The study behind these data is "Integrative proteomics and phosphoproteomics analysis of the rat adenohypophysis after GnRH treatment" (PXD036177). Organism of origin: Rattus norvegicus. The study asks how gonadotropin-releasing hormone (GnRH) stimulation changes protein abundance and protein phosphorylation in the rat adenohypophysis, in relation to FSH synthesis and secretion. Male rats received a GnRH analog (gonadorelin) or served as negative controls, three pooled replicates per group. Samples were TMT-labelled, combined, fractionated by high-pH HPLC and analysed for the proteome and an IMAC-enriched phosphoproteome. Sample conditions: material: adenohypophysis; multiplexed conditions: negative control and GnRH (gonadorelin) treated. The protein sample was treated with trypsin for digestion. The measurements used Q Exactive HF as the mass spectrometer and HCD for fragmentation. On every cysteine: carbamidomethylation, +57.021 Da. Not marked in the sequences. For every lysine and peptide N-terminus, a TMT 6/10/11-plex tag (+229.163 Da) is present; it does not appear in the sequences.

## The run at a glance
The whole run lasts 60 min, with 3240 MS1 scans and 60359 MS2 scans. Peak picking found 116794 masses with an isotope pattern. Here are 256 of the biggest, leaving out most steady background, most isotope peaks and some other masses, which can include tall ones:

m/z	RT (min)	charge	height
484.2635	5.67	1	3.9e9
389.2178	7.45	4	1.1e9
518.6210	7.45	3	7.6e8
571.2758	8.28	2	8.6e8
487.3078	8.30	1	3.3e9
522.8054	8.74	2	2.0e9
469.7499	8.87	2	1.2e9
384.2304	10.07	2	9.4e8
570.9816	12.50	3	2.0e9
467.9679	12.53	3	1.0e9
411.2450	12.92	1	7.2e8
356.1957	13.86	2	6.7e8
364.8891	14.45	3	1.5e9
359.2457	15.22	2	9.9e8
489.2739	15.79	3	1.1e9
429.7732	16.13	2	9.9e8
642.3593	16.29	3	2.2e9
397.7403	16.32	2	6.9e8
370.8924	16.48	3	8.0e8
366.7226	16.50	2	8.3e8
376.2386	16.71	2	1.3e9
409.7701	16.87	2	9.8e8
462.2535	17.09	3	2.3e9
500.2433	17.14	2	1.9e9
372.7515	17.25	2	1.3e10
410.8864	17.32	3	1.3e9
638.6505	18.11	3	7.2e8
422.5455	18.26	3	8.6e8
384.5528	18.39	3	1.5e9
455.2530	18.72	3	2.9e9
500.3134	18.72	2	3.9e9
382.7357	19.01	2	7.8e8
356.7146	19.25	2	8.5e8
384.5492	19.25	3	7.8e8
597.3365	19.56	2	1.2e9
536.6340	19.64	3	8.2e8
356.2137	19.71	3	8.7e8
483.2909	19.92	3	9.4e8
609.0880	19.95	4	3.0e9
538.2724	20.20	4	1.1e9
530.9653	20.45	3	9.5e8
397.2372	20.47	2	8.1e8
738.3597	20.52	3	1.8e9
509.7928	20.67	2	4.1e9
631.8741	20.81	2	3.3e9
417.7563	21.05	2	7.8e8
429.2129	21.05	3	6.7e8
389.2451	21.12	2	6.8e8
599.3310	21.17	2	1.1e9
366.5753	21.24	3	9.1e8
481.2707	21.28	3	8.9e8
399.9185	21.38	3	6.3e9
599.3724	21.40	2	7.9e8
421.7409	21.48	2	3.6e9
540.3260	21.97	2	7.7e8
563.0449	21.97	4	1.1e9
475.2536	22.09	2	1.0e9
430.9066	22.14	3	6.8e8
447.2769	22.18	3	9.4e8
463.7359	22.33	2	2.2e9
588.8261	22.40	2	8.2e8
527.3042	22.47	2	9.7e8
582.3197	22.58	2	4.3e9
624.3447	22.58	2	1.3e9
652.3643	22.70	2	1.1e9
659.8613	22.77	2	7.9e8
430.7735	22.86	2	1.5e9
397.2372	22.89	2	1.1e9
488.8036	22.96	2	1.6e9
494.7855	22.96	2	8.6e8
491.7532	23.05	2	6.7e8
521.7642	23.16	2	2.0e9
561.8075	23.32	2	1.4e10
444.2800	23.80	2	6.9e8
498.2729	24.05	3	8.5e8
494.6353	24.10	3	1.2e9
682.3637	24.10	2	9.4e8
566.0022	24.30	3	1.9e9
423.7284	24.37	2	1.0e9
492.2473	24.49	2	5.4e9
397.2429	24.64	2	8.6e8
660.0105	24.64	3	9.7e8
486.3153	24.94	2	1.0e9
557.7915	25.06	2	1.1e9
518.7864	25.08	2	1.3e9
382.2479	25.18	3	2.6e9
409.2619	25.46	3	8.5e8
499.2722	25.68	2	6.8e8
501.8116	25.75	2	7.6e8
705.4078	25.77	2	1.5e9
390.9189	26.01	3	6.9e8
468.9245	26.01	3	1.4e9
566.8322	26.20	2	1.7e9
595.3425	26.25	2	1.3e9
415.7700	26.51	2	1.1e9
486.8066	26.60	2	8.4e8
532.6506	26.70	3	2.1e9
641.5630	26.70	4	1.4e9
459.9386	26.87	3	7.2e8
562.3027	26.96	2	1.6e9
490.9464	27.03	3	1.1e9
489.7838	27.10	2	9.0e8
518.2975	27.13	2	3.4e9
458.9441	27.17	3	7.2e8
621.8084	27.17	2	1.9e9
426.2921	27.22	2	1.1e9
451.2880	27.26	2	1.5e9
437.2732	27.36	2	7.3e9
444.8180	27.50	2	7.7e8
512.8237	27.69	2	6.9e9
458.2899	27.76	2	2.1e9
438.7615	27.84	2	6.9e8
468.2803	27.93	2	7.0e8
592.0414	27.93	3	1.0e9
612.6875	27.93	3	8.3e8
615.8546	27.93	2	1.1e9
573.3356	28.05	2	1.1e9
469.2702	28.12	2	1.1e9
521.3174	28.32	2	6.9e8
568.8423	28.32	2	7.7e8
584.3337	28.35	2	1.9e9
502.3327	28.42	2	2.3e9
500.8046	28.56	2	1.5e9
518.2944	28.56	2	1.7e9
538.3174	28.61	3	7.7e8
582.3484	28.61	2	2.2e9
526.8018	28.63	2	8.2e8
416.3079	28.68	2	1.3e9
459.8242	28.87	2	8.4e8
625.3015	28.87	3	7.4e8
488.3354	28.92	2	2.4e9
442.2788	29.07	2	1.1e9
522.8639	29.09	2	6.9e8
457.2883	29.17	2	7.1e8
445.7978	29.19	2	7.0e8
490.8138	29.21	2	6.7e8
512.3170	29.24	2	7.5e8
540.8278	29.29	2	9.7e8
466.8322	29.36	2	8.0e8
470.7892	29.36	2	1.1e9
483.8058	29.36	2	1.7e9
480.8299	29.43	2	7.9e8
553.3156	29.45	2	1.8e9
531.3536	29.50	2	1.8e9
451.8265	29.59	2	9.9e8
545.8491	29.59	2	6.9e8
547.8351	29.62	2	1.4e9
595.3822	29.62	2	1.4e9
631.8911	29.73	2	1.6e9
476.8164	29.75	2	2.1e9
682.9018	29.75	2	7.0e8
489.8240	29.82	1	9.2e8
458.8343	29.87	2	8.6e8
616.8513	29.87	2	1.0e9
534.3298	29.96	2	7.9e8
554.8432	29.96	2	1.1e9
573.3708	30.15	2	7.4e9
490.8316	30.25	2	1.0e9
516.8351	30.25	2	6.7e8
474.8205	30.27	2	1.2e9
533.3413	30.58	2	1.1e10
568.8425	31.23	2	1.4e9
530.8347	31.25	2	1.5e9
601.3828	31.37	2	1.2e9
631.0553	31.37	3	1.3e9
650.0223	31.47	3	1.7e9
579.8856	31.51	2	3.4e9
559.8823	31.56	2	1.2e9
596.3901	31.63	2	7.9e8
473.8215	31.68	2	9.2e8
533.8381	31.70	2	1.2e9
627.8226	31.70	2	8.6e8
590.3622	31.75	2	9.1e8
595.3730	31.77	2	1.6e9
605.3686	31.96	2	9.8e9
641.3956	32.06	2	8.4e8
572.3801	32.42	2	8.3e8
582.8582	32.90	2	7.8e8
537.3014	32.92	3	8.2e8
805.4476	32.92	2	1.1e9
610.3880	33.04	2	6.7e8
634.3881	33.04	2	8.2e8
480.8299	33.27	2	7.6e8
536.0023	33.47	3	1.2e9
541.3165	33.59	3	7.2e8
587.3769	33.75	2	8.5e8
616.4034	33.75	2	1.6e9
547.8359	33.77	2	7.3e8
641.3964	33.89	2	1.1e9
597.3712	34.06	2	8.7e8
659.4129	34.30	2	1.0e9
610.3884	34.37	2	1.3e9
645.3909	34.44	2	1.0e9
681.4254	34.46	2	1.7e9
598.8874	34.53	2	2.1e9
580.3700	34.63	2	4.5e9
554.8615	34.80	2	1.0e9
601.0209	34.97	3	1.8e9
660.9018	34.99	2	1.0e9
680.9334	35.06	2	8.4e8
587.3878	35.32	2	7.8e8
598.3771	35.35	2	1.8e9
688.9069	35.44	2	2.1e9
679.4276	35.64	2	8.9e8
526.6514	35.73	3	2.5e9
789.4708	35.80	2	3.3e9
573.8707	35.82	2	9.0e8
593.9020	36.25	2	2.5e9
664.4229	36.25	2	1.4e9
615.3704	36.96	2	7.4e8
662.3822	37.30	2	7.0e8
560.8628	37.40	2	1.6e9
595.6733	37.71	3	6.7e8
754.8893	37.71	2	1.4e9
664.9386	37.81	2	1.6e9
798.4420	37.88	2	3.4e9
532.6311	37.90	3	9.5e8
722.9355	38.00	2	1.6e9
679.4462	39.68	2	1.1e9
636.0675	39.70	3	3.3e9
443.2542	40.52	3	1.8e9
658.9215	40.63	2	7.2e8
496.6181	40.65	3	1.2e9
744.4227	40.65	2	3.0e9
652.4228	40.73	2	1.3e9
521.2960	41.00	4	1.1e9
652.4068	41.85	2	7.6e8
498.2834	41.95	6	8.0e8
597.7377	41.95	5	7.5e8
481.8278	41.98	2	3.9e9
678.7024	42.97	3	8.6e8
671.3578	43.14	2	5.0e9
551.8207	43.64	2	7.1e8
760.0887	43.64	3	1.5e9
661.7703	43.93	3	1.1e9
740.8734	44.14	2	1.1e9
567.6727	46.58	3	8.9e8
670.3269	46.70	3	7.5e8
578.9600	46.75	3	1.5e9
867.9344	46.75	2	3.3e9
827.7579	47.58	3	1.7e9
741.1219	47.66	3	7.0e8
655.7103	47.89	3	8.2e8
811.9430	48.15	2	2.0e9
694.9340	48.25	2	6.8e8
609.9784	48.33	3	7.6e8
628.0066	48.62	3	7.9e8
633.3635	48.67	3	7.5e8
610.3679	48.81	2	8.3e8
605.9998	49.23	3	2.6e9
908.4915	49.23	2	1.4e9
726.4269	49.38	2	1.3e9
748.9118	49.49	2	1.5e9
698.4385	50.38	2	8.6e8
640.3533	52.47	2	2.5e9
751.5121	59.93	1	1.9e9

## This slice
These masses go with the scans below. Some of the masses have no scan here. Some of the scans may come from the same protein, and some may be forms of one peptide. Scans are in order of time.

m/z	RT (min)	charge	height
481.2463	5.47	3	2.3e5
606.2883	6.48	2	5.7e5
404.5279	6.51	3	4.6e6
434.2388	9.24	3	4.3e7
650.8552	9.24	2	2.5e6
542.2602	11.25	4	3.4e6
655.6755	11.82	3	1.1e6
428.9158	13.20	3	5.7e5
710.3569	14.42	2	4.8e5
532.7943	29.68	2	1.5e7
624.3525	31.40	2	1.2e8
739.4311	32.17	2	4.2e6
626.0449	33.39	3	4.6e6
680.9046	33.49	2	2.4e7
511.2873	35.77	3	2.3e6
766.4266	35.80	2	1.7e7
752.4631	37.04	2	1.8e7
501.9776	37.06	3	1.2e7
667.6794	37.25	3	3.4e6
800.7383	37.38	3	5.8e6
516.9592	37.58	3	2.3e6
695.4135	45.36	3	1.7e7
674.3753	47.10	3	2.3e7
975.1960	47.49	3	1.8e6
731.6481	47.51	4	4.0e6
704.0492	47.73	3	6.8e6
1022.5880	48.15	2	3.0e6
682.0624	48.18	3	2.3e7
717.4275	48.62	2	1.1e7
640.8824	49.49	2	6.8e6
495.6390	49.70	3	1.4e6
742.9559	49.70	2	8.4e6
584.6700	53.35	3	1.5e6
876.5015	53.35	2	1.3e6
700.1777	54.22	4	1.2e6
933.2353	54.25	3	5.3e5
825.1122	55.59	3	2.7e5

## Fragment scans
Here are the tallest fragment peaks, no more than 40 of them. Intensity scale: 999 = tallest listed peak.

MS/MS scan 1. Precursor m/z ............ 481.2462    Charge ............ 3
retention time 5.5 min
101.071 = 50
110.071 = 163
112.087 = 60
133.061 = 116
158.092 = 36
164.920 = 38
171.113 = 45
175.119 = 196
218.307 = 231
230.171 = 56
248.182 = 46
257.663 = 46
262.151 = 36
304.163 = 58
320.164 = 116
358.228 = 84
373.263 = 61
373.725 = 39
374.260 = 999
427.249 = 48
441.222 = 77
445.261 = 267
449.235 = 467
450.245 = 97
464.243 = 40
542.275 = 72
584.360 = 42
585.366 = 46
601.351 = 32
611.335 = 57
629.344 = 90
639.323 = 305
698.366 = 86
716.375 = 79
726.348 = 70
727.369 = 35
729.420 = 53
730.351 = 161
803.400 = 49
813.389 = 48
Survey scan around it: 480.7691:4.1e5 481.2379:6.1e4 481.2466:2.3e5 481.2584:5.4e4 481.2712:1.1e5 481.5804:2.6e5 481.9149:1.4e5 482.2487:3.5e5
Suggested sequence: QSPSSSPTHER
Assignment confidence: 0.99
Protein: Choline-phosphate cytidylyltransferase A (Pcyt1a, P19836)
Explained peaks: y5 639.323, b2 445.261, y1 175.119, H immonium 110.071, y5++ 320.164, b4 629.344, b5-H2O 698.366, b1 358.228, b5 716.375, y3 441.222, y4 542.275, y6 726.348, R-NH3 immonium 112.087, y2 304.163, b4-H2O 611.335, whole tag 230.171, Q immonium 101.071, b6 803.400, y7 813.389, b2-H2O 427.249, y1-NH3 158.092, a4 601.351

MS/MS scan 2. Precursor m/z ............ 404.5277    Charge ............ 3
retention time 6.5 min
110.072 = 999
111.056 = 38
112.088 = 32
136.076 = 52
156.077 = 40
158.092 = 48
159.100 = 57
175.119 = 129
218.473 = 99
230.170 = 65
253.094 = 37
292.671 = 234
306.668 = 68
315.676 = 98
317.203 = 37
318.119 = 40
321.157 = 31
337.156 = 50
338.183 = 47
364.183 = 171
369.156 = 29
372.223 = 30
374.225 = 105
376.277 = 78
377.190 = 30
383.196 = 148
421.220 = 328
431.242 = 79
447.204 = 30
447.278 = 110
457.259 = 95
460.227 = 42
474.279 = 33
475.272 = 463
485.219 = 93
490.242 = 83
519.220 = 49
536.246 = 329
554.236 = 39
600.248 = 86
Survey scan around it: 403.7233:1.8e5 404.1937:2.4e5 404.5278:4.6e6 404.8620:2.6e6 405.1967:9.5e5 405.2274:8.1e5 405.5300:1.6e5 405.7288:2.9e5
Suggested sequence: SGTHN[Deamidated]M[Oxidation]YR
Assignment confidence: 0.99
Protein: Large ribosomal subunit protein eL20 (Rpl18a, P62718)
Explained peaks: H immonium 110.072, b3 475.272, y4-CH4SO 536.246, y3-CH4SO 421.220, b5++ 364.183, p-CH4SO+++ 383.196, y1 175.119, a3 447.278, b2 374.225, b3-H2O 457.259, y3 485.219, y4 600.248, b4++ 306.668, whole tag 230.170, Y immonium 136.076, y5-CH4SO++ 337.156, y1-NH3 158.092, y2 338.183, b1 317.203, internal HN[Deamidated] 253.094, R-NH3 immonium 112.088, y2-NH3 321.157, y5++ 369.156

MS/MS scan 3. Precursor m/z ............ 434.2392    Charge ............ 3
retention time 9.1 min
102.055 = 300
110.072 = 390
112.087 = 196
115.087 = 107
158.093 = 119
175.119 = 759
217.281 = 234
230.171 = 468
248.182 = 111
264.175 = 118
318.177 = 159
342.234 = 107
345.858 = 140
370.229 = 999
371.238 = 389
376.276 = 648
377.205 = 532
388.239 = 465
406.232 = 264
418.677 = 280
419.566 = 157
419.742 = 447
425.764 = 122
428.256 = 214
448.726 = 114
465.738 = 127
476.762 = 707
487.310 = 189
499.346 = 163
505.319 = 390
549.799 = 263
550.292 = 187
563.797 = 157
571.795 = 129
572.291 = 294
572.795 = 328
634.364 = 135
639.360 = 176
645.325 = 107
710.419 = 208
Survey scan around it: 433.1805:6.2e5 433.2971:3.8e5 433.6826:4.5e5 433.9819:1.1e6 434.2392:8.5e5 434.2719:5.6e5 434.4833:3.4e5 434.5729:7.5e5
Suggested sequence: GTPCERPVR
Assignment confidence: 0.99
Protein: Choline-phosphate cytidylyltransferase A (Pcyt1a, P19836)
Explained peaks: b2-H2O 370.229, y1 175.119, whole tag 230.171, b2 388.239, y3 371.238, E immonium 102.055, R-NH3 immonium 112.087, y5-NH3 639.360, b8++ 563.797, b6++ 465.738, y1-NH3 158.093, y4++ 264.175, y7-NH3++ 448.726, b4 645.325

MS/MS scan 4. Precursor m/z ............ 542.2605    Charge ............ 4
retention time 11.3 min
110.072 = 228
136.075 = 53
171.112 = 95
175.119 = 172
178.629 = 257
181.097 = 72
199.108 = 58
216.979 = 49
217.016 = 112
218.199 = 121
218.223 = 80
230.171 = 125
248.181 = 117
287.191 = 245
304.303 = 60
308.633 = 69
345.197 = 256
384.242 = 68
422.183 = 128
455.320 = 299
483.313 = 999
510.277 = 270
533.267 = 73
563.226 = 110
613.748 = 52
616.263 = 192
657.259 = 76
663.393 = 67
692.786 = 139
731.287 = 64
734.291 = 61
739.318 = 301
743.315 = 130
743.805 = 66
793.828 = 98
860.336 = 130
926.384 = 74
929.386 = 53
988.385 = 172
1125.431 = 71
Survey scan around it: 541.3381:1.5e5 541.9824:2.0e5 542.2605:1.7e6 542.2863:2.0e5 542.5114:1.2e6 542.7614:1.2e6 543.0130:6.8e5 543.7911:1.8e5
Suggested sequence: GPVPTTASTHQEDGHSCR
Assignment confidence: 0.99
Protein: Zinc finger RNA binding protein 2 (Zfr2, A0A8I5Y1D0)
Explained peaks: b3 483.313, a3 455.320, b1 287.191, H immonium 110.072, y5 616.263, y1 175.119, y8 988.385, y12++ 692.786, y13++ 743.315, y7 860.336, y3 422.183, whole tag 230.171, y9++ 563.226, y14++ 793.828, internal PT-CO 171.112, y11++ 657.259, internal PT-H2O 181.097, y9 1125.431, y5++ 308.633, b2 384.242, b5-H2O 663.393, y6 731.287, y13-H2O++ 734.291, internal PT 199.108, y10++ 613.748

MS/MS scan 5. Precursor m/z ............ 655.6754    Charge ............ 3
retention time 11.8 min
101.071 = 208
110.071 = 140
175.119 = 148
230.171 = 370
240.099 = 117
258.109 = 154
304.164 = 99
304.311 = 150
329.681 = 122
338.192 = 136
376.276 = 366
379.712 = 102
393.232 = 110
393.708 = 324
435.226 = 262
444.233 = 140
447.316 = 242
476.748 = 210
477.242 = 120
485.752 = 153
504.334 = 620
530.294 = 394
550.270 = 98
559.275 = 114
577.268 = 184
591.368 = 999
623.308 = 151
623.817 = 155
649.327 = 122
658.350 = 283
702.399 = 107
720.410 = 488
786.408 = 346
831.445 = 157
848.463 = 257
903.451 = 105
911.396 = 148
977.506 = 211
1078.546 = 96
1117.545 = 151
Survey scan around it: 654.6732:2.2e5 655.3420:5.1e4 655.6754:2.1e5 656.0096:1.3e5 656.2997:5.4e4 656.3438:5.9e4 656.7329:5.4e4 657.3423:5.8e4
Suggested sequence: YHQQTTEQESGAK
Assignment confidence: 0.99
Protein: DNA excision repair protein ERCC-6 (Ercc6, A0A0G2JTU1)
Explained peaks: y4 591.368, y3 504.334, y5 720.410, b2 530.294, whole tag 230.171, y1 376.276, b4 786.408, b4++ 393.708, b3 658.350, b5-H2O++ 435.226, y6 848.463, y2 447.316, y7 977.506, Q immonium 101.071, y6-NH3 831.445, internal EQ 258.109, b6-H2O++ 485.752, b8++ 623.308, b7 1117.545, H immonium 110.071, b5++ 444.233, b3++ 329.681, internal EQ-H2O 240.099, b7++ 559.275, b1 393.232, y5-H2O 702.399, b7-H2O++ 550.270, y8 1078.546

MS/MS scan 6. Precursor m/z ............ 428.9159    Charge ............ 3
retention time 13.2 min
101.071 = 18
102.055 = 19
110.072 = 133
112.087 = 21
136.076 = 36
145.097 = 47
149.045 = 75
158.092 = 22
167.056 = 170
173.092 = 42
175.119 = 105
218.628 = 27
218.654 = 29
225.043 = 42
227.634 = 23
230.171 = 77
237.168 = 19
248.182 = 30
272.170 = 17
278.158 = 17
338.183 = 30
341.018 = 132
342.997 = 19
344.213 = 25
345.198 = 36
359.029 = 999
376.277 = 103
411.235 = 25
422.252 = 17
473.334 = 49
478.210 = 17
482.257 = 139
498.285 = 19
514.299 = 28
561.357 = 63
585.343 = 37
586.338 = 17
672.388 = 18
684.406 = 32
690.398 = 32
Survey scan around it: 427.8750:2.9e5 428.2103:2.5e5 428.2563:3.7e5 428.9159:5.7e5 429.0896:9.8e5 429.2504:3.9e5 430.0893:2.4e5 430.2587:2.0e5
Suggested sequence: DHLEGQK
Assignment confidence: 0.99
Protein: Zinc finger RNA binding protein 2 (Zfr2, A0A8I5Y1D0)
Explained peaks: b2 482.257, H immonium 110.072, y1 376.277, whole tag 230.171, y3 561.357, b1 345.198, y4 690.398, E immonium 102.055, Q immonium 101.071, y4-H2O 672.388

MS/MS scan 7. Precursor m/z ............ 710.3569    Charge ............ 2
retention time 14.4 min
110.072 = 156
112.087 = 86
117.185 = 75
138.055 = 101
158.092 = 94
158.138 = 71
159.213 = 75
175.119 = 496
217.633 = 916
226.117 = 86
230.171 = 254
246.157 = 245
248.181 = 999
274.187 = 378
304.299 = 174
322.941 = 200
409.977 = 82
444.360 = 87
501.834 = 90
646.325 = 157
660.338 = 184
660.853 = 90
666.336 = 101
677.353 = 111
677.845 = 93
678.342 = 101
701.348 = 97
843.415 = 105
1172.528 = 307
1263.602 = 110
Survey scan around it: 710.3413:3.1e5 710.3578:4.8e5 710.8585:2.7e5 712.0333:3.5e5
Suggested sequence: no reliable match

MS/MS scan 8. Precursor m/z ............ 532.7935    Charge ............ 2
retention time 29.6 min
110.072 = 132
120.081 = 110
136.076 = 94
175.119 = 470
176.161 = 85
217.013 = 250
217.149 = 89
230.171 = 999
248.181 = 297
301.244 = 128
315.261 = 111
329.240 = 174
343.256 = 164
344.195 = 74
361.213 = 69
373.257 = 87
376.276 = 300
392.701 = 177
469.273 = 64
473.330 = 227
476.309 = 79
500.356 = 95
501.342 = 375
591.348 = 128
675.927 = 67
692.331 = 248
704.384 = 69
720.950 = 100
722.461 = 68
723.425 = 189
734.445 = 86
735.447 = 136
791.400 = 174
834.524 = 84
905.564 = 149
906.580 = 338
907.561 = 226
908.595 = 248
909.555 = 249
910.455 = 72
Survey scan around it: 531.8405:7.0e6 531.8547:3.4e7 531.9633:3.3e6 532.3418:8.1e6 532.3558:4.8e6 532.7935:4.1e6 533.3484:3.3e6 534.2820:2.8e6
Suggested sequence: MMAEVVR
Assignment confidence: 0.98
Protein: Protein O-glucosyltransferase 1 (Poglut1, G3V9D0)
Explained peaks: whole tag 230.171, y1 175.119, b4 692.331, b5 791.400, y3 373.257, y6 704.384, b1 361.213

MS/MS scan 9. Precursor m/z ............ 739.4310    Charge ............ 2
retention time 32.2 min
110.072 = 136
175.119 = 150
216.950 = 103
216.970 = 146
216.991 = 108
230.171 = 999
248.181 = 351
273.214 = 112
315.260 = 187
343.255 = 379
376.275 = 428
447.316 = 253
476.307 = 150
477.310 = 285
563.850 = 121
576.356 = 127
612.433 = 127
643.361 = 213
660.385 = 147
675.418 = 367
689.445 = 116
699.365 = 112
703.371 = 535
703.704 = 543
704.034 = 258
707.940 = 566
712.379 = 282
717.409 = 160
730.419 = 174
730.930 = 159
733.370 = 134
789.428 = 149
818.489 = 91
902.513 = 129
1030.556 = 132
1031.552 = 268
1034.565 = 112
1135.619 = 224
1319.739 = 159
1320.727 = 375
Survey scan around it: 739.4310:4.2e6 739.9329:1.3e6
Suggested sequence: LTSEEIEAK
Assignment confidence: 0.99
Protein: Cullin-5 (Cul5, Q9JJ31)
Explained peaks: whole tag 230.171, y1 376.275, b1 343.255, b7 1031.552, y2 447.316, y8 1135.619, a1 315.260, p-H2O++ 730.419, p-NH3++ 730.930, b5 789.428, b4 660.385, b6 902.513, y3 576.356, y4 689.445, y7 1034.565, y5 818.489

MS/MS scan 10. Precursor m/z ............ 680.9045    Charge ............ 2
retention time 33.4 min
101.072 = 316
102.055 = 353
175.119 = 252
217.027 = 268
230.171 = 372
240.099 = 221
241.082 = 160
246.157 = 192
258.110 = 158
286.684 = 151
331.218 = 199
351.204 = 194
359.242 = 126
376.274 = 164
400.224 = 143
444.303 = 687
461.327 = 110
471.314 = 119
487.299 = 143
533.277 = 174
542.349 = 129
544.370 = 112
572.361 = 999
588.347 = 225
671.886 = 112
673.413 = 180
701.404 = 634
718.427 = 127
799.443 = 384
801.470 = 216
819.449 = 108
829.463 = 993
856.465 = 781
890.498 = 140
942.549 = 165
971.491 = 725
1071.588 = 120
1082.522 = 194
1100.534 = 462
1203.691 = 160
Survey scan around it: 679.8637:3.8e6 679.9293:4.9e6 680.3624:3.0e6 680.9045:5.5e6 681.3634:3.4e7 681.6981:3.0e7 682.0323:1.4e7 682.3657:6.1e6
Suggested sequence: AAVAWEAGK
Assignment confidence: 0.35
Other contenders: TIEQSLLATR (0.15); other (0.50)
Protein: Alcohol dehydrogenase class-3 (Adh5, P12711), if the peptide is right
Explained peaks for the leading candidate: whole tag 230.171, E immonium 102.055, y1 376.274, y3-NH3 487.299, y6 890.498, b4 542.349, y1-NH3 359.242, b3 471.314, p-H2O++ 671.886, y5 819.449

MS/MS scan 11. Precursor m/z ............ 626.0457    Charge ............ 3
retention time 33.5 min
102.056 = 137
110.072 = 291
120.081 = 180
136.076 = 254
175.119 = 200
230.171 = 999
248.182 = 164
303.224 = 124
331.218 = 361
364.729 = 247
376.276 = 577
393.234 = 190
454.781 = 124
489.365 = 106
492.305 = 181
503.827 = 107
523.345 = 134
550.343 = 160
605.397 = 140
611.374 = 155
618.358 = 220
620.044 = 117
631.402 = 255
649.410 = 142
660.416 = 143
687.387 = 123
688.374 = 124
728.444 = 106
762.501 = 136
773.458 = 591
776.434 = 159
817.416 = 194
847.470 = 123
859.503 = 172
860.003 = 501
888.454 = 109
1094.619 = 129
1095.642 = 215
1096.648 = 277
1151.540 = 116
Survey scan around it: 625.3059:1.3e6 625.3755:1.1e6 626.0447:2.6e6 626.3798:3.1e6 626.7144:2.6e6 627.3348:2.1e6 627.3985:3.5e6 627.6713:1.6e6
Suggested sequence: TPEAIELCKK
Assignment confidence: 0.60
Other contenders: other (0.40)
Protein: Acetyl-coenzyme A transporter 1 (Slc33a1, Q6AYY8), if the peptide is right
Explained peaks: whole tag 230.171, y9++ 773.458, y1 376.276, b1 331.218, y7++ 660.416, E immonium 102.056, a1 303.224, p-H2O+++ 620.044, y4++ 503.827

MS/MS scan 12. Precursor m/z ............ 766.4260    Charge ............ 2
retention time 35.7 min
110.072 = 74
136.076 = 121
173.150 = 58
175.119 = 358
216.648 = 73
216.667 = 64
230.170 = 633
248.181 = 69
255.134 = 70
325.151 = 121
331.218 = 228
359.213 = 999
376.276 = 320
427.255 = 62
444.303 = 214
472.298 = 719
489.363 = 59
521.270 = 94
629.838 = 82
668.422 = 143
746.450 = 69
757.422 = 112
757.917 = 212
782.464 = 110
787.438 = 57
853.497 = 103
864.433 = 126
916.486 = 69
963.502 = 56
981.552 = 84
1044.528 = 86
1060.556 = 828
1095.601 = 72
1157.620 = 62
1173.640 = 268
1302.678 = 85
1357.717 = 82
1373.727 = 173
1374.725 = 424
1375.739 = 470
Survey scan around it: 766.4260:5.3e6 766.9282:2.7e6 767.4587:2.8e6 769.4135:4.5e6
Suggested sequence: ELPVNAQNYVR
Assignment confidence: 0.99
Protein: Adenylosuccinate synthetase isozyme 2 (Adss2, A6JGD7)
Explained peaks: b1 359.213, y9 1060.556, b2 472.298, whole tag 230.170, y1 175.119, y10 1173.640, a1 331.218, a2 444.303, p-NH3++ 757.917, b4 668.422, y7 864.433, Y immonium 136.076, p-H2O++ 757.422, b5 782.464, b6 853.497, b7 981.552, b8 1095.601, y8 963.502

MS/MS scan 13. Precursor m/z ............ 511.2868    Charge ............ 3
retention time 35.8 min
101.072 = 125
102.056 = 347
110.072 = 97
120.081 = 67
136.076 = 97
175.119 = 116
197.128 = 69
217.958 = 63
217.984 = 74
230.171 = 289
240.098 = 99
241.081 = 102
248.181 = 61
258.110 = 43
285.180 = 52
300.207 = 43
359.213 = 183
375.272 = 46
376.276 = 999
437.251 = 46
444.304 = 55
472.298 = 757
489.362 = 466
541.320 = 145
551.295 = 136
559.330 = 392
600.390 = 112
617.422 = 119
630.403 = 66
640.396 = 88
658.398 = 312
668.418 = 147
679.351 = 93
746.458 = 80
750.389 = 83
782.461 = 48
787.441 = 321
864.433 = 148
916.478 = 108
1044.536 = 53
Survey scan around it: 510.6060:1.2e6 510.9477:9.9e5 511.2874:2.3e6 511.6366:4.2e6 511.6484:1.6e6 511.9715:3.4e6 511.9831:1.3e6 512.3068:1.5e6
The same neutral mass as scan 12, at another charge and at about the same time. Recurring here: that scan's b1, b2, b4, b5, y1 and y7.
Suggested sequence: ELPVNAQNYVR
Assignment confidence: 0.99
Protein: Adenylosuccinate synthetase isozyme 2 (Adss2, A6JGD7)
Explained peaks: b2 472.298, E immonium 102.056, whole tag 230.171, b1 359.213, y7 864.433, b4 668.418, y4 551.295, Q immonium 101.072, y1 175.119, Y immonium 136.076, y5 679.351, y6 750.389, a2 444.304, b5 782.461, y3 437.251

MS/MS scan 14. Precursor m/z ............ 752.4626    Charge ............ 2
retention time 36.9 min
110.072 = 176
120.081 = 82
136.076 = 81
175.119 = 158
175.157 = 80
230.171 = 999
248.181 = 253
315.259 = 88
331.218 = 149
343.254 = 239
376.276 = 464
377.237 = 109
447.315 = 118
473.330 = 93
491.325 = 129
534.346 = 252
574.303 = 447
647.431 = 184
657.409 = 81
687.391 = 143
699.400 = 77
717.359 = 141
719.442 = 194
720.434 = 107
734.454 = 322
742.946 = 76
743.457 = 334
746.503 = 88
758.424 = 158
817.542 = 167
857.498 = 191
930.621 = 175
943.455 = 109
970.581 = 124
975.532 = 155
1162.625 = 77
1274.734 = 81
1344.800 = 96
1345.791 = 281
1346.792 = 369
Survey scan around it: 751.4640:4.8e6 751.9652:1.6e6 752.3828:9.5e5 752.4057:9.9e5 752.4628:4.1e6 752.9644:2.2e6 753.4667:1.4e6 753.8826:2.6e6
Suggested sequence: TQDIAVISAK
Assignment confidence: 0.99
Protein: Conserved oligomeric Golgi complex subunit 7 (Cog7, Q3T1G7)
Explained peaks: whole tag 230.171, y1 376.276, b3 574.303, p-H2O++ 743.457, y3 534.346, b6 857.498, y4 647.431, y7 930.621, y6 817.542, b5 758.424, b1 331.218, b4 687.391, b7 970.581, y2 447.315, y5 746.503

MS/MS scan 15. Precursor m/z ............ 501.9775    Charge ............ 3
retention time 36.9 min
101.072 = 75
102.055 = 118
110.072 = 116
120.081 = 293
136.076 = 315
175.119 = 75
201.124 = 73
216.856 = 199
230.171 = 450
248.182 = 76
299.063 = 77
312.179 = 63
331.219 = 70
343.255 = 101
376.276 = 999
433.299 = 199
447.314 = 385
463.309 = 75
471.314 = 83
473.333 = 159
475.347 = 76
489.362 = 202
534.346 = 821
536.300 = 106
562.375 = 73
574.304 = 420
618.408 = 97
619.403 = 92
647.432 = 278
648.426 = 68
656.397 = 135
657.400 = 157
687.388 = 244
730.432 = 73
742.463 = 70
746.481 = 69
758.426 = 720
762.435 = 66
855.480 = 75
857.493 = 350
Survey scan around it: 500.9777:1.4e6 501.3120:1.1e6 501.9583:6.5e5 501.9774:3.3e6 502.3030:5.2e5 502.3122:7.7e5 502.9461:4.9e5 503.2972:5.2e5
Same neutral mass as scan 14, at another charge and at about the same time. The peaks in common include that scan's b3, b4, b5, b6, y1, y2, y3 and y4.
Suggested sequence: TQDIAVISAK
Assignment confidence: 0.99
Protein: Conserved oligomeric Golgi complex subunit 7 (Cog7, Q3T1G7)
Explained peaks: y1 376.276, y3 534.346, b5 758.426, whole tag 230.171, b3 574.304, y2 447.314, b6 857.493, y4 647.432, b4 687.388, Q immonium 101.072, a5 730.432, internal IS 201.124, b1 331.219

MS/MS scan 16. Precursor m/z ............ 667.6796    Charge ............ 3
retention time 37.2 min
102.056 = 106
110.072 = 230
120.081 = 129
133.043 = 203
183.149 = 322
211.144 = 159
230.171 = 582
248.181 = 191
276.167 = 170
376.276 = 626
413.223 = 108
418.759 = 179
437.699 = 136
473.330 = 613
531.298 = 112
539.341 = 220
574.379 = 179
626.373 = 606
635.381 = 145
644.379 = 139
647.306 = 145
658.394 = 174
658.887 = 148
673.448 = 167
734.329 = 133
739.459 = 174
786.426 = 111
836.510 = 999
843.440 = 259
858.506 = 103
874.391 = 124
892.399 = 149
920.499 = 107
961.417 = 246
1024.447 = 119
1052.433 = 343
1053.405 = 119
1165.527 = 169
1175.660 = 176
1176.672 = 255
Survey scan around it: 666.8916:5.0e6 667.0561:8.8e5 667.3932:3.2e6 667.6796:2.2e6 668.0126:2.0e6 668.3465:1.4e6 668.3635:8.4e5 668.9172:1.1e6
Suggested sequence: CQESGTCIPLSYK
Assignment confidence: 0.99
Protein: Sortilin-related receptor (Sorl1, P0DSP1)
Explained peaks: y5 836.510, y1 376.276, y3 626.373, whole tag 230.171, b7 1052.433, internal IP-CO 183.149, y2 539.341, C(cam) immonium 133.043, y5++ 418.759, y4 739.459, b8 1165.527, internal IP 211.144, b6 892.399, b3 647.306, b4 734.329, b6-H2O 874.391, a7 1024.447, E immonium 102.056

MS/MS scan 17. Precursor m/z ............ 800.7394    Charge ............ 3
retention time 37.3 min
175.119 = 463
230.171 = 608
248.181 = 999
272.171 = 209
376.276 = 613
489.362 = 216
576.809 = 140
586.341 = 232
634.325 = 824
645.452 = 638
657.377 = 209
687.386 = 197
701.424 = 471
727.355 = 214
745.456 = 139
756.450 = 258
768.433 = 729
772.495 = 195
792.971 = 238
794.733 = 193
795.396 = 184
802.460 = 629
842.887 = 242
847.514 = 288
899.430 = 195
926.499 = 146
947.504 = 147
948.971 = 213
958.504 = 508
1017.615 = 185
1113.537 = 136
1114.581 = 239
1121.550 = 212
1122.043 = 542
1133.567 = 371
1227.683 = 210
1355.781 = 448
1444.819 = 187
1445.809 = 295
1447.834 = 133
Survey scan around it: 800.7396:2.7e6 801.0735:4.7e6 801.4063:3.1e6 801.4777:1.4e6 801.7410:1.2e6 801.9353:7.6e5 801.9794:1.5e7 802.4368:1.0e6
Suggested sequence: EFKCEDGEACIVLSER
Assignment confidence: 0.90
Protein: Sortilin-related receptor (Sorl1, P0DSP1)
Explained peaks: b6++ 634.325, whole tag 230.171, y1 175.119, y10 1133.567, b10++ 842.887, b8++ 727.355, b12++ 948.971, b11++ 899.430, p-H2O+++ 794.733, y8 947.504, b5++ 576.809, b15++ 1113.537

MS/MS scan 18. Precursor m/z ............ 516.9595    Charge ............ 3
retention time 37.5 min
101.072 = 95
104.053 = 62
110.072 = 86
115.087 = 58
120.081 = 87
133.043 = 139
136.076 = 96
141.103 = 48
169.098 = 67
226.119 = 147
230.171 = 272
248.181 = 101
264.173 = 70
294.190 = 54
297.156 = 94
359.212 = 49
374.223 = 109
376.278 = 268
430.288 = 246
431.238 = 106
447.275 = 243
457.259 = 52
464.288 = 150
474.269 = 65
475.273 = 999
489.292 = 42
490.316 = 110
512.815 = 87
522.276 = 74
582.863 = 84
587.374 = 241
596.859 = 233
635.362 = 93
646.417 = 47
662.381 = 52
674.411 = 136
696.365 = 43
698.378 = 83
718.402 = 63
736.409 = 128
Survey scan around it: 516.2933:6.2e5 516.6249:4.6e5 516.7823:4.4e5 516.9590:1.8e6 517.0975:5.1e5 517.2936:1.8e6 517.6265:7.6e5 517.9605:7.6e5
Suggested sequence: SLPFCQPNK
Assignment confidence: 0.99
Protein: Transmembrane 9 superfamily member 4 (Tm9sf4, Q4KLL4)
Explained peaks: whole tag 230.171, y1 376.278, b2 430.288, y3 587.374, C(cam) immonium 133.043, b4 674.411, y2 490.316, Q immonium 101.072, F immonium 120.081, y3++ 294.190, a4 646.417

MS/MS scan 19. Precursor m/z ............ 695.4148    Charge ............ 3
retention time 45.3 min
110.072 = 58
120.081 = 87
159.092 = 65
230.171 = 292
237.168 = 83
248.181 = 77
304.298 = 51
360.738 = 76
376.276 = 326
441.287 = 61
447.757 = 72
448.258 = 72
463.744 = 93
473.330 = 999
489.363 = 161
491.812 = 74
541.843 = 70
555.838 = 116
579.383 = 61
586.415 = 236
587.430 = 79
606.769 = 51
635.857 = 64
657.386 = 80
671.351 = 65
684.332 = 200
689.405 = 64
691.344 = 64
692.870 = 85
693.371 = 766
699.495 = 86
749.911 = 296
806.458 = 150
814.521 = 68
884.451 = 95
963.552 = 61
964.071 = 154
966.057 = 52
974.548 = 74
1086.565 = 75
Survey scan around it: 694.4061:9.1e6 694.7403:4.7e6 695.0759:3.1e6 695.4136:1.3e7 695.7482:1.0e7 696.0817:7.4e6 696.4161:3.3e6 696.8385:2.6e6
Suggested sequence: KFFTQCDILPK
Assignment confidence: 0.99
Protein: Cullin-5 (Cul5, Q9JJ31)
Explained peaks: y2 473.330, b7++ 693.371, y1 376.276, b8++ 749.911, whole tag 230.171, y3 586.415, b9++ 806.458, b5++ 555.838, F immonium 120.081, y4 699.495, y2++ 237.168, b1 587.430, b4++ 491.812, y6 974.548, y5 814.521, p-H2O+++ 689.405, b6++ 635.857, b3++ 441.287

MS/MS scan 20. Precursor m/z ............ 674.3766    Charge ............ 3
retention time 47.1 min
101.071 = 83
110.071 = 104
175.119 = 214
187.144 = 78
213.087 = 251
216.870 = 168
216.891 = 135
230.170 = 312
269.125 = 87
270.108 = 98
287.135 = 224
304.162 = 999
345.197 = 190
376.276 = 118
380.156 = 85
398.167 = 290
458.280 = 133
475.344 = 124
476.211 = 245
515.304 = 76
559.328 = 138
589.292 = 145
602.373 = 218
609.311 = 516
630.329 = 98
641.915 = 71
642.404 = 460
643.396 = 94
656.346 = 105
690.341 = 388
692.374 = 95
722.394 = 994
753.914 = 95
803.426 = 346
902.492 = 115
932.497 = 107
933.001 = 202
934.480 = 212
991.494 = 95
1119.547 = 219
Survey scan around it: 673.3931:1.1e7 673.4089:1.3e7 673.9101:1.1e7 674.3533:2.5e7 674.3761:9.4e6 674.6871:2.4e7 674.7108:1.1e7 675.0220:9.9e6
Suggested sequence: YDLASGATEQLPLSGLR as its M+1 isotope
Assignment confidence: 0.40
Other contenders: other (0.60)
Protein: Sortilin-related receptor (Sorl1, P0DSP1), if the peptide is right
Explained peaks: y6 642.404, whole tag 230.170, b9-H2O 1119.547, y1 175.119, y13-NH3++ 656.346, b4 692.374, Q immonium 101.071

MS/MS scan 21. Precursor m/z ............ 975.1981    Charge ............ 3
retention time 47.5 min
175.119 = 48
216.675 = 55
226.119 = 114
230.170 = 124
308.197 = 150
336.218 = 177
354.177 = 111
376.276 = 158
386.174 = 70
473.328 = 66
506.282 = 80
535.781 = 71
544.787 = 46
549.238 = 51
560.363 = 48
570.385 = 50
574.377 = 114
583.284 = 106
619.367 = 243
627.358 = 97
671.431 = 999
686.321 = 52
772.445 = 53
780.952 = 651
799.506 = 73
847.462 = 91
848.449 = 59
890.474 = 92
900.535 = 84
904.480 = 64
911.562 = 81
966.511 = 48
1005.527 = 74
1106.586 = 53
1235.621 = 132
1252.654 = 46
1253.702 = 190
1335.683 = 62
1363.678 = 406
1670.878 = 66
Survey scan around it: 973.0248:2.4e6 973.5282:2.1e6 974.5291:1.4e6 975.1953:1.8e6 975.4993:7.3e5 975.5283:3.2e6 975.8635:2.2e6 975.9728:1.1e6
Suggested sequence: FELPMGTTEQPPLPQQTQPPTK
Assignment confidence: 0.99
Protein: Cleavage and polyadenylation specificity factor subunit 4 (Cpsf4, Q5FVR7)
Explained peaks: y4 671.431, y12++ 780.952, b10 1363.678, b3 619.367, y9 1253.702, y4++ 336.218, y1 376.276, internal PPL 308.197, b9 1235.621, whole tag 230.170, internal QP 226.119, y3 574.377, internal PQQ 354.177, internal PQQTQ 583.284, y9++ 627.358, b5 847.462, y6 900.535, b2 506.282, b7 1005.527, b13 1670.878, b6 904.480, a10 1335.683, b8 1106.586, y12-NH3++ 772.445

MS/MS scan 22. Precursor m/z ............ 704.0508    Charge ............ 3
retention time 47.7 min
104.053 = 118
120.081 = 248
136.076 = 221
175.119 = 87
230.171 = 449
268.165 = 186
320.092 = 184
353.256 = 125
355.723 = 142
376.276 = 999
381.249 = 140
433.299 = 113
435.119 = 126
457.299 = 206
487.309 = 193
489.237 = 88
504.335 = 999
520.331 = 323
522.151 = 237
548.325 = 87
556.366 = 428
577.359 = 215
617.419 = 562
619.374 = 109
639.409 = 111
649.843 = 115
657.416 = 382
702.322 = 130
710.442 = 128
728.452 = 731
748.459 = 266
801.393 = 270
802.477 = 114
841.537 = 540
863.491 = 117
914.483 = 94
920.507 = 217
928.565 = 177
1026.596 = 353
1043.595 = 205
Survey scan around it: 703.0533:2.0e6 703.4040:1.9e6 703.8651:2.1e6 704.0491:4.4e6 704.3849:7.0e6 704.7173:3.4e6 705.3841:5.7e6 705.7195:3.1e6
Suggested sequence: NLVTALSDM[Oxidation]GDMLQK
Assignment confidence: 0.99
Protein: Collagen alpha-1(XV) chain (Col15a1, A6IJD5)
Explained peaks: y1 376.276, y2 504.335, b5 728.452, y3 617.419, b6 841.537, whole tag 230.171, b3 556.366, b4 657.416, y4 748.459, y6 920.507, b2 457.299, b8 1043.595, y2-NH3 487.309, internal DM[Oxidation]G 320.092, b7 928.565, b5-H2O 710.442, internal DM[Oxidation]GD 435.119, M immonium 104.053, y5 863.491, b4-H2O 639.409

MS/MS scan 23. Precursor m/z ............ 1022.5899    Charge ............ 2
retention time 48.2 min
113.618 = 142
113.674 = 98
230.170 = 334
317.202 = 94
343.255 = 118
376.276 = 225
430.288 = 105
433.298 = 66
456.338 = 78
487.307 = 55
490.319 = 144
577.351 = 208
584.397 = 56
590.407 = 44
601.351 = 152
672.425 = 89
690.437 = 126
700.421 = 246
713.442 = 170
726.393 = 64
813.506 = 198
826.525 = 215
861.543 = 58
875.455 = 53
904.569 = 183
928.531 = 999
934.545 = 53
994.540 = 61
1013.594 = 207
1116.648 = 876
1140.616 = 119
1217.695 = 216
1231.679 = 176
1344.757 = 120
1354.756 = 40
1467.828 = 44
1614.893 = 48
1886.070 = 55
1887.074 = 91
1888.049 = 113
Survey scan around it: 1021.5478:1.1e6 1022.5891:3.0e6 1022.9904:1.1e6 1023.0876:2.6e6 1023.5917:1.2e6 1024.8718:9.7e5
Suggested sequence: SLGNVIDPDTIISGGK
Assignment confidence: 0.99
Protein: Isoleucine--tRNA ligase, mitochondrial (Iars2, A0A0G2K261)
Explained peaks: b7 928.531, y9 1116.648, whole tag 230.170, b5 700.421, y1 376.276, y4 577.351, p-H2O++ 1013.594, b6 813.506, y7 904.569, y10 1231.679, b4 601.351, y3 490.319, y5 690.437, y11 1344.757, b9 1140.616, b2 430.288, b1 317.202, y5-H2O 672.425, y2 433.298, b3 487.307, y14 1614.893, b12 1467.828, b11 1354.756

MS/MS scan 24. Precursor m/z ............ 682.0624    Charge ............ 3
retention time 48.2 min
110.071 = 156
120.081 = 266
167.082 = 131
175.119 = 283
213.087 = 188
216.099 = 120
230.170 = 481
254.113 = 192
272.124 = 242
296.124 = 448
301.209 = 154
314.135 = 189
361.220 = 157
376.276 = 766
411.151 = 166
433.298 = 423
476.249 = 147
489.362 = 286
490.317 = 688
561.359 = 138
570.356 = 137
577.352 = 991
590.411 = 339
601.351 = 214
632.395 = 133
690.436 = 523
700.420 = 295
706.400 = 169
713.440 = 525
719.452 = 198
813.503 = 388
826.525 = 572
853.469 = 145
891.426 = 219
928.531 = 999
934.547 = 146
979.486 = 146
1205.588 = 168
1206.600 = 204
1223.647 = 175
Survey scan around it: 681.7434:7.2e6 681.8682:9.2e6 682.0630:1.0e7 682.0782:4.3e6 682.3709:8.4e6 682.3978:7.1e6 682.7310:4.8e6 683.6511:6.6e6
Same neutral mass as scan 23, in a different charge state and at about the same time. The peaks in common include scan 23's b5, b6, b7, y1, y2, y3, y4 and y5.
Suggested sequence: SLGNVIDPDTIISGGK
Assignment confidence: 0.99
Protein: Isoleucine--tRNA ligase, mitochondrial (Iars2, A0A0G2K261)
Explained peaks: b7 928.531, y4 577.352, y1 376.276, y3 490.317, y5 690.436, whole tag 230.170, internal PDT-H2O 296.124, y2 433.298, b6 813.503, b5 700.420, b4 601.351, internal PDT 314.135, internal DP 213.087, b10-H2O 1223.647

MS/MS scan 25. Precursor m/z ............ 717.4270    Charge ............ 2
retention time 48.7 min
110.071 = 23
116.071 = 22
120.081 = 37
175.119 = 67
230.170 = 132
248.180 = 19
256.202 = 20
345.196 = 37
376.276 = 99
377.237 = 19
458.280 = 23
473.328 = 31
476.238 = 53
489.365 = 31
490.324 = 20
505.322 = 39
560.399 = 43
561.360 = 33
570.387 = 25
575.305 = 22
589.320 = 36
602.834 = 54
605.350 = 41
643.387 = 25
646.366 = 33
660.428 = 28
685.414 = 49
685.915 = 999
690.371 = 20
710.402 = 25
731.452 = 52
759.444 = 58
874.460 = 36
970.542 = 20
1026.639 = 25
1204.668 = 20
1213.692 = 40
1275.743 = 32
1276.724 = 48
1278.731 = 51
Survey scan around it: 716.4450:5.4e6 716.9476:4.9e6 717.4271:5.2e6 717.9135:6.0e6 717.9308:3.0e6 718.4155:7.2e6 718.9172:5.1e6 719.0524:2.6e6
Suggested sequence: MN[Deamidated]VLADALK
Assignment confidence: 0.65
Other contenders: other (0.35)
Protein: Small ribosomal subunit protein uS8 (Rps15a, P62246), if the peptide is right
Explained peaks: whole tag 230.170, y1 376.276, b2 476.238, y3 560.399, b6 874.460, y2 489.365, b3 575.305

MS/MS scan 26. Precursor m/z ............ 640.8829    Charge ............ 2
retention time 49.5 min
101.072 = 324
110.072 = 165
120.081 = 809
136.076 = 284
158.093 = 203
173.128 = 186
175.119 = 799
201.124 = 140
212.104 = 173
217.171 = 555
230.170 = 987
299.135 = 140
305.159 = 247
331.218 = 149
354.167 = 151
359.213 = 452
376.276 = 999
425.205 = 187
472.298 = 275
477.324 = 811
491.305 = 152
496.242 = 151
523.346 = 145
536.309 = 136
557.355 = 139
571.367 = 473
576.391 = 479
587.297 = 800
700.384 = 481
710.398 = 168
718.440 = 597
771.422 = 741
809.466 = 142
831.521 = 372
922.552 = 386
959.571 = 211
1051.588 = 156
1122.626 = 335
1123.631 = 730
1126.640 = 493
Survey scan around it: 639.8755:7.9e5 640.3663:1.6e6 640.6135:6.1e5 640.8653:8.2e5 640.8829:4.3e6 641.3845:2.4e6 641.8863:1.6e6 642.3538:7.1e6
Suggested sequence: ELVFLQFR
Assignment confidence: 0.99
Protein: Proton-activated chloride channel (Pacc1, Q66H28)
Explained peaks: whole tag 230.170, F immonium 120.081, y1 175.119, b4 718.440, b3 571.367, b1 359.213, y7 922.552, b5 831.521, Q immonium 101.072, b2 472.298, y2-NH3 305.159, b6 959.571, y1-NH3 158.093, y5 710.398, a1 331.218, y6 809.466

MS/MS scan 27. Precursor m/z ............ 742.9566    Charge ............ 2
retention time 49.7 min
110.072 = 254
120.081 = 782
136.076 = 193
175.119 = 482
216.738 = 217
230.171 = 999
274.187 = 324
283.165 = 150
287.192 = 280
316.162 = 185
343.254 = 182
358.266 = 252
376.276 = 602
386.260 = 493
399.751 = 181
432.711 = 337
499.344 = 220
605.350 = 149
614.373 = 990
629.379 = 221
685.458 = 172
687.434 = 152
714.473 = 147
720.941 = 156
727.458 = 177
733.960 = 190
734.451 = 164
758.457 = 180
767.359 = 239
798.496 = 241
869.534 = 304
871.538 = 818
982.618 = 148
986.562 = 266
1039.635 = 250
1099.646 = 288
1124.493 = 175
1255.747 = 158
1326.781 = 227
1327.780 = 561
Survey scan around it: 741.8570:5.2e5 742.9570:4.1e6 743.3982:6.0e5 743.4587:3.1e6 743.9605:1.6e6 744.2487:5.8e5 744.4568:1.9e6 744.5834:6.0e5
Suggested sequence: GVIDLAALGITGR
Assignment confidence: 0.99
Protein: Phosphoinositide 3-kinase regulatory subunit 4 (Pik3r4, P0C0R5)
Explained peaks: whole tag 230.171, b4 614.373, y9 871.538, b2 386.260, y1 175.119, b7 869.534, y11 1099.646, b1 287.192, y10 986.562, a2 358.266, b9 1039.635, b6 798.496, b3 499.344, p-H2O++ 733.960, y3-NH3 316.162, y8 758.457, b5 727.458, p-NH3++ 734.451, b8 982.618

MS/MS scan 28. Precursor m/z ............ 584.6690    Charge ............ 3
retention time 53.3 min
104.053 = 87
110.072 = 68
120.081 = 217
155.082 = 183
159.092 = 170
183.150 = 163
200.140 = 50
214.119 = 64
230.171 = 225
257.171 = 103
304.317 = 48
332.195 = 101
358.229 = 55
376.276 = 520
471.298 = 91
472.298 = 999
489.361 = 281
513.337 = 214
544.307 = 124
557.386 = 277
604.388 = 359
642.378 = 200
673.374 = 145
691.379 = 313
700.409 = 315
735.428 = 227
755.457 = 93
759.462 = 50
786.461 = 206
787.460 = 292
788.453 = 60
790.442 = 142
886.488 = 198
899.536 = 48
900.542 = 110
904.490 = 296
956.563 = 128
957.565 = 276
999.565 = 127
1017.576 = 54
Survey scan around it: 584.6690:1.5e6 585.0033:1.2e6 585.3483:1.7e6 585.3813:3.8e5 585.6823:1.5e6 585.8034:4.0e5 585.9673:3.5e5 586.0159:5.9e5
Suggested sequence: QWFVNIMDIK
Assignment confidence: 0.99
Protein: Isoleucine--tRNA ligase, mitochondrial (Iars2, A0A0G2K261)
Explained peaks: y1 376.276, y3 604.388, b3 691.379, b5 904.490, y2 489.361, y4 735.428, whole tag 230.171, F immonium 120.081, W immonium 159.092, b4 790.442, b6-H2O 999.565, b2 544.307, M immonium 104.053, internal VN 214.119, b1 358.229, b6 1017.576
Probable co-eluting peptide: ELIDWLIEHK (3+), giving b2 472.298, y2 513.337, y3 642.378, b4 700.409, y4 755.457, b5 886.488

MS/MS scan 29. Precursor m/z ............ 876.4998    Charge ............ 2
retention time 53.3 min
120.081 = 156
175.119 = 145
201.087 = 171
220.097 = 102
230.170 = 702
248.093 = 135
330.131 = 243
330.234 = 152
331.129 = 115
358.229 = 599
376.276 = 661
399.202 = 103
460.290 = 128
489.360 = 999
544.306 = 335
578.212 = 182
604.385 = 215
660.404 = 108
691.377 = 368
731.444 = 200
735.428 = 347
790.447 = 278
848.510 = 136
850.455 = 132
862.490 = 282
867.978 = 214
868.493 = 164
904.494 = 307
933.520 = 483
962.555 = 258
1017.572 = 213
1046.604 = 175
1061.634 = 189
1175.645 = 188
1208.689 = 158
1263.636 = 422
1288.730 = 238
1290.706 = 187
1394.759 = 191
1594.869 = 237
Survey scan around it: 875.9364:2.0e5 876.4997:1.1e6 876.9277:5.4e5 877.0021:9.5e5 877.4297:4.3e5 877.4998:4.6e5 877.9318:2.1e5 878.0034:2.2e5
The same neutral mass as scan 28, in a different charge state and at about the same time. Recurring here: that scan's b3, b4, b5, b6, y1, y2, y3 and y4.
Suggested sequence: QWFVNIMDIK
Assignment confidence: 0.99
Protein: Isoleucine--tRNA ligase, mitochondrial (Iars2, A0A0G2K261)
Explained peaks: y2 489.360, whole tag 230.170, y1 376.276, b1 358.229, b8 1263.636, b3 691.377, y4 735.428, b2 544.306, b5 904.494, b4 790.447, y6 962.555, y3 604.385, p-NH3++ 867.978, b6 1017.572, y9 1394.759, y7 1061.634, y8 1208.689, F immonium 120.081, a1 330.234, y5 848.510

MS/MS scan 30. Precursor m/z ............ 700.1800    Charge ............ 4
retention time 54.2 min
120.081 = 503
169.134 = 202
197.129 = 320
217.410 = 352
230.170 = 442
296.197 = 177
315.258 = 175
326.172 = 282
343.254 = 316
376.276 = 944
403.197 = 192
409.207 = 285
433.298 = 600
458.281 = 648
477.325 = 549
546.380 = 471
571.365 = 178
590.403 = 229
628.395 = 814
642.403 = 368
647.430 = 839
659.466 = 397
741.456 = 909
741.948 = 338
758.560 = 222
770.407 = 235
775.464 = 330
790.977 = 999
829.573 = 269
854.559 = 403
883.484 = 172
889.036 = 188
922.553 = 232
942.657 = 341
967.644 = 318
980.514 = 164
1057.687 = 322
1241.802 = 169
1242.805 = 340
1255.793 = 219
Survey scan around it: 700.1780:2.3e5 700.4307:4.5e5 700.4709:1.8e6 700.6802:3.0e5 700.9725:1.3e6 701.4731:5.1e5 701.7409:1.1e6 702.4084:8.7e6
Suggested sequence: DKIPFPVPEVPVVFQGLTK
Assignment confidence: 0.98
Protein: Interferon-induced protein 35 (Ifi35, F7FJL7)
Explained peaks: b10++ 790.977, y1 376.276, y4 647.430, b7++ 628.395, y2 477.325, F immonium 120.081, whole tag 230.170, internal PV 197.129, internal VPE 326.172, y6 922.553, y3 590.403, b7 1255.793, internal PV-CO 169.134, b12++ 889.036, internal VPV 296.197
Probable co-eluting peptide: IDLAVLLGK (2+), giving y2 433.298, b2 458.281, y3 546.380, b3 571.365, b4 642.403, y4 659.466, y6 829.573, b6 854.559, y7 942.657, b7 967.644, y8 1057.687

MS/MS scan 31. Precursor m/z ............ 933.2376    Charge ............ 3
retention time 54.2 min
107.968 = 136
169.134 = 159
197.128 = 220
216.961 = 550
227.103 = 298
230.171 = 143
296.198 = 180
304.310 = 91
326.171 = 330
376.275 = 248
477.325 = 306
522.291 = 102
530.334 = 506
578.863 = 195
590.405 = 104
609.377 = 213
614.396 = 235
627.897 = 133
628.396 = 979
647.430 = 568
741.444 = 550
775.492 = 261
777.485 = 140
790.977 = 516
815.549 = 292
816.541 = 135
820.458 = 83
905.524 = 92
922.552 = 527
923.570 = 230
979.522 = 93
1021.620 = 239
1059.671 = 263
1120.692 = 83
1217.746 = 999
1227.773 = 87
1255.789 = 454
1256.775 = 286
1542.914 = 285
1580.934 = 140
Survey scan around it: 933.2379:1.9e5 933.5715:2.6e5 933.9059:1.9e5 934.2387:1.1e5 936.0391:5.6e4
The same neutral mass as scan 30, in a different charge state and at about the same time. Recurring here: scan 30's b7, b7++, b10++, y1, y2, y3, y4 and y6.
Suggested sequence: DKIPFPVPEVPVVFQGLTK
Assignment confidence: 0.99
Protein: Interferon-induced protein 35 (Ifi35, F7FJL7)
Explained peaks: y9 1217.746, b7++ 628.396, y4 647.430, b9++ 741.444, y6 922.552, b10++ 790.977, b5++ 530.334, b7 1255.789, internal VPE 326.171, y2 477.325, internal PE 227.103, b3 815.549, y12 1542.914, b5 1059.671, y5 775.492, y1 376.275, y7 1021.620, internal PV 197.128, y9++ 609.377, b6++ 578.863, internal VPV 296.198, internal PV-CO 169.134, whole tag 230.171, b10 1580.934, y3 590.405, internal PVPEV 522.291, y6-NH3 905.524, y8 1120.692

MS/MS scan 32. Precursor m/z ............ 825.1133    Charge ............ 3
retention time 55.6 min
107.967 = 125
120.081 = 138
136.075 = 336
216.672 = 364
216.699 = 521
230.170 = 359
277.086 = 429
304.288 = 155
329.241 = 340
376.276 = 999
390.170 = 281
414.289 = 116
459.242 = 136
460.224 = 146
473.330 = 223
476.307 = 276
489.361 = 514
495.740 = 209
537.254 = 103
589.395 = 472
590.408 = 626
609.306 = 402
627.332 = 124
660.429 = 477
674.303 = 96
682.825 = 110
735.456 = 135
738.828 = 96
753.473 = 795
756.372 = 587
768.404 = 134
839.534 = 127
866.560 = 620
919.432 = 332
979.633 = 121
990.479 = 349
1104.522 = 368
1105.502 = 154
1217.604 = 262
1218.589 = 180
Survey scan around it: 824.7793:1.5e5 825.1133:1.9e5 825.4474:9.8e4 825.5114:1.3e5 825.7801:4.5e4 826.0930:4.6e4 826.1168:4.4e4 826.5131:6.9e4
Suggested sequence: DNPAEYANLM[Oxidation]EILYTLK as its M+1 isotope
Assignment confidence: 0.99
Protein: Conserved oligomeric Golgi complex subunit 7 (Cog7, Q3T1G7)
Explained peaks: y1 376.276, y4 753.473, y3 590.408, y5 866.560, b5 756.372, y2 489.361, internal M[Oxidation]E 277.086, b8 1104.522, whole tag 230.170, b7 990.479, Y immonium 136.075, b6 919.432, internal LM[Oxidation]E 390.170, b9 1217.604, b2 459.242, y4-H2O 735.456, b4 627.332, y6 979.633

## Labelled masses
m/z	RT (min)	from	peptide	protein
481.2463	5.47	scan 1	QSPSSSPTHER	Pcyt1a
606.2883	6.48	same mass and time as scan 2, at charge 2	SGTHN[Deamidated]M[Oxidation]YR	Rpl18a
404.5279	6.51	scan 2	SGTHN[Deamidated]M[Oxidation]YR	Rpl18a
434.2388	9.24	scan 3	GTPCERPVR	Pcyt1a
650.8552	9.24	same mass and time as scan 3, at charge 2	GTPCERPVR	Pcyt1a
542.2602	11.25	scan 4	GPVPTTASTHQEDGHSCR	Zfr2
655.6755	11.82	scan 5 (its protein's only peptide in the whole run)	YHQQTTEQESGAK	Ercc6 (rests on one peptide)
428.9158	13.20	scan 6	DHLEGQK	Zfr2
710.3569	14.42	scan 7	not assigned	-
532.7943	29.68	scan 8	MMAEVVR	Poglut1
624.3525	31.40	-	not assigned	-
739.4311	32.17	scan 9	LTSEEIEAK	Cul5
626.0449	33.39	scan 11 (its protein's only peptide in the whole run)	TPEAIELCKK (uncertain)	Slc33a1, if the peptide is right (rests on one peptide)
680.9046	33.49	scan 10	AAVAWEAGK (only a guess)	Adh5, if the peptide is right
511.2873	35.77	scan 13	ELPVNAQNYVR	Adss2
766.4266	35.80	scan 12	ELPVNAQNYVR	Adss2
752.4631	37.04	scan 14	TQDIAVISAK	Cog7
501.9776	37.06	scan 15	TQDIAVISAK	Cog7
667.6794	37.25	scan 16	CQESGTCIPLSYK	Sorl1
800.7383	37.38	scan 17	EFKCEDGEACIVLSER	Sorl1
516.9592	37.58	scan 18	SLPFCQPNK	Tm9sf4
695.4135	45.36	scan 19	KFFTQCDILPK	Cul5
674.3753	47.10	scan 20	YDLASGATEQLPLSGLR as its M+1 isotope (only a guess)	Sorl1, if the peptide is right
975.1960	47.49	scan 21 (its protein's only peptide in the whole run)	FELPMGTTEQPPLPQQTQPPTK	Cpsf4 (rests on one peptide)
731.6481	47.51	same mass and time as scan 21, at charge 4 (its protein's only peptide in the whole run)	FELPMGTTEQPPLPQQTQPPTK	Cpsf4 (rests on one peptide)
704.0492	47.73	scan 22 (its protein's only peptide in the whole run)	NLVTALSDM[Oxidation]GDMLQK	Col15a1 (rests on one peptide)
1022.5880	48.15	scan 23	SLGNVIDPDTIISGGK	Iars2
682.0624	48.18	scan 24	SLGNVIDPDTIISGGK	Iars2
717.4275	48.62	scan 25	MN[Deamidated]VLADALK (uncertain)	Rps15a, if the peptide is right
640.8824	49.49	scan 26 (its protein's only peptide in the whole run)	ELVFLQFR	Pacc1 (rests on one peptide)
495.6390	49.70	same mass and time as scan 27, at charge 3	GVIDLAALGITGR	Pik3r4
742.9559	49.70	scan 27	GVIDLAALGITGR	Pik3r4
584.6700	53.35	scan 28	QWFVNIMDIK	Iars2
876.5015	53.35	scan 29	QWFVNIMDIK	Iars2
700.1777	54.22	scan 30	DKIPFPVPEVPVVFQGLTK	Ifi35
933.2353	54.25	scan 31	DKIPFPVPEVPVVFQGLTK	Ifi35
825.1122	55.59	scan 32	DNPAEYANLM[Oxidation]EILYTLK as its M+1 isotope	Cog7

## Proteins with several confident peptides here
- Scans 1 and 3: 2 peptides of Choline-phosphate cytidylyltransferase A (Pcyt1a, P19836). These scans cover residues 70-78 and 318-328 of its 367 residues.
- Scans 4 and 6: 2 peptides of Zinc finger RNA binding protein 2 (Zfr2, A0A8I5Y1D0). These scans cover residues 85-102 and 193-199 of its 841 residues.
- Scans 9 and 19: 2 peptides of Cullin-5 (Cul5, Q9JJ31). These scans cover residues 99-109 and 425-433 of its 780 residues.
- Scans 14, 15 and 32: 2 peptides of Conserved oligomeric Golgi complex subunit 7 (Cog7, Q3T1G7). These scans cover residues 144-153 and 538-554 of its 770 residues.
- Scans 16 and 17: 2 peptides of Sortilin-related receptor (Sorl1, P0DSP1). These scans cover residues 1125-1137 and 1518-1533 of its 2215 residues. Scan 20 may belong here too.
- Scans 23, 24, 28 and 29: 2 peptides of Isoleucine--tRNA ligase, mitochondrial (Iars2, A0A0G2K261). These scans cover residues 480-489 and 668-683 of its 986 residues.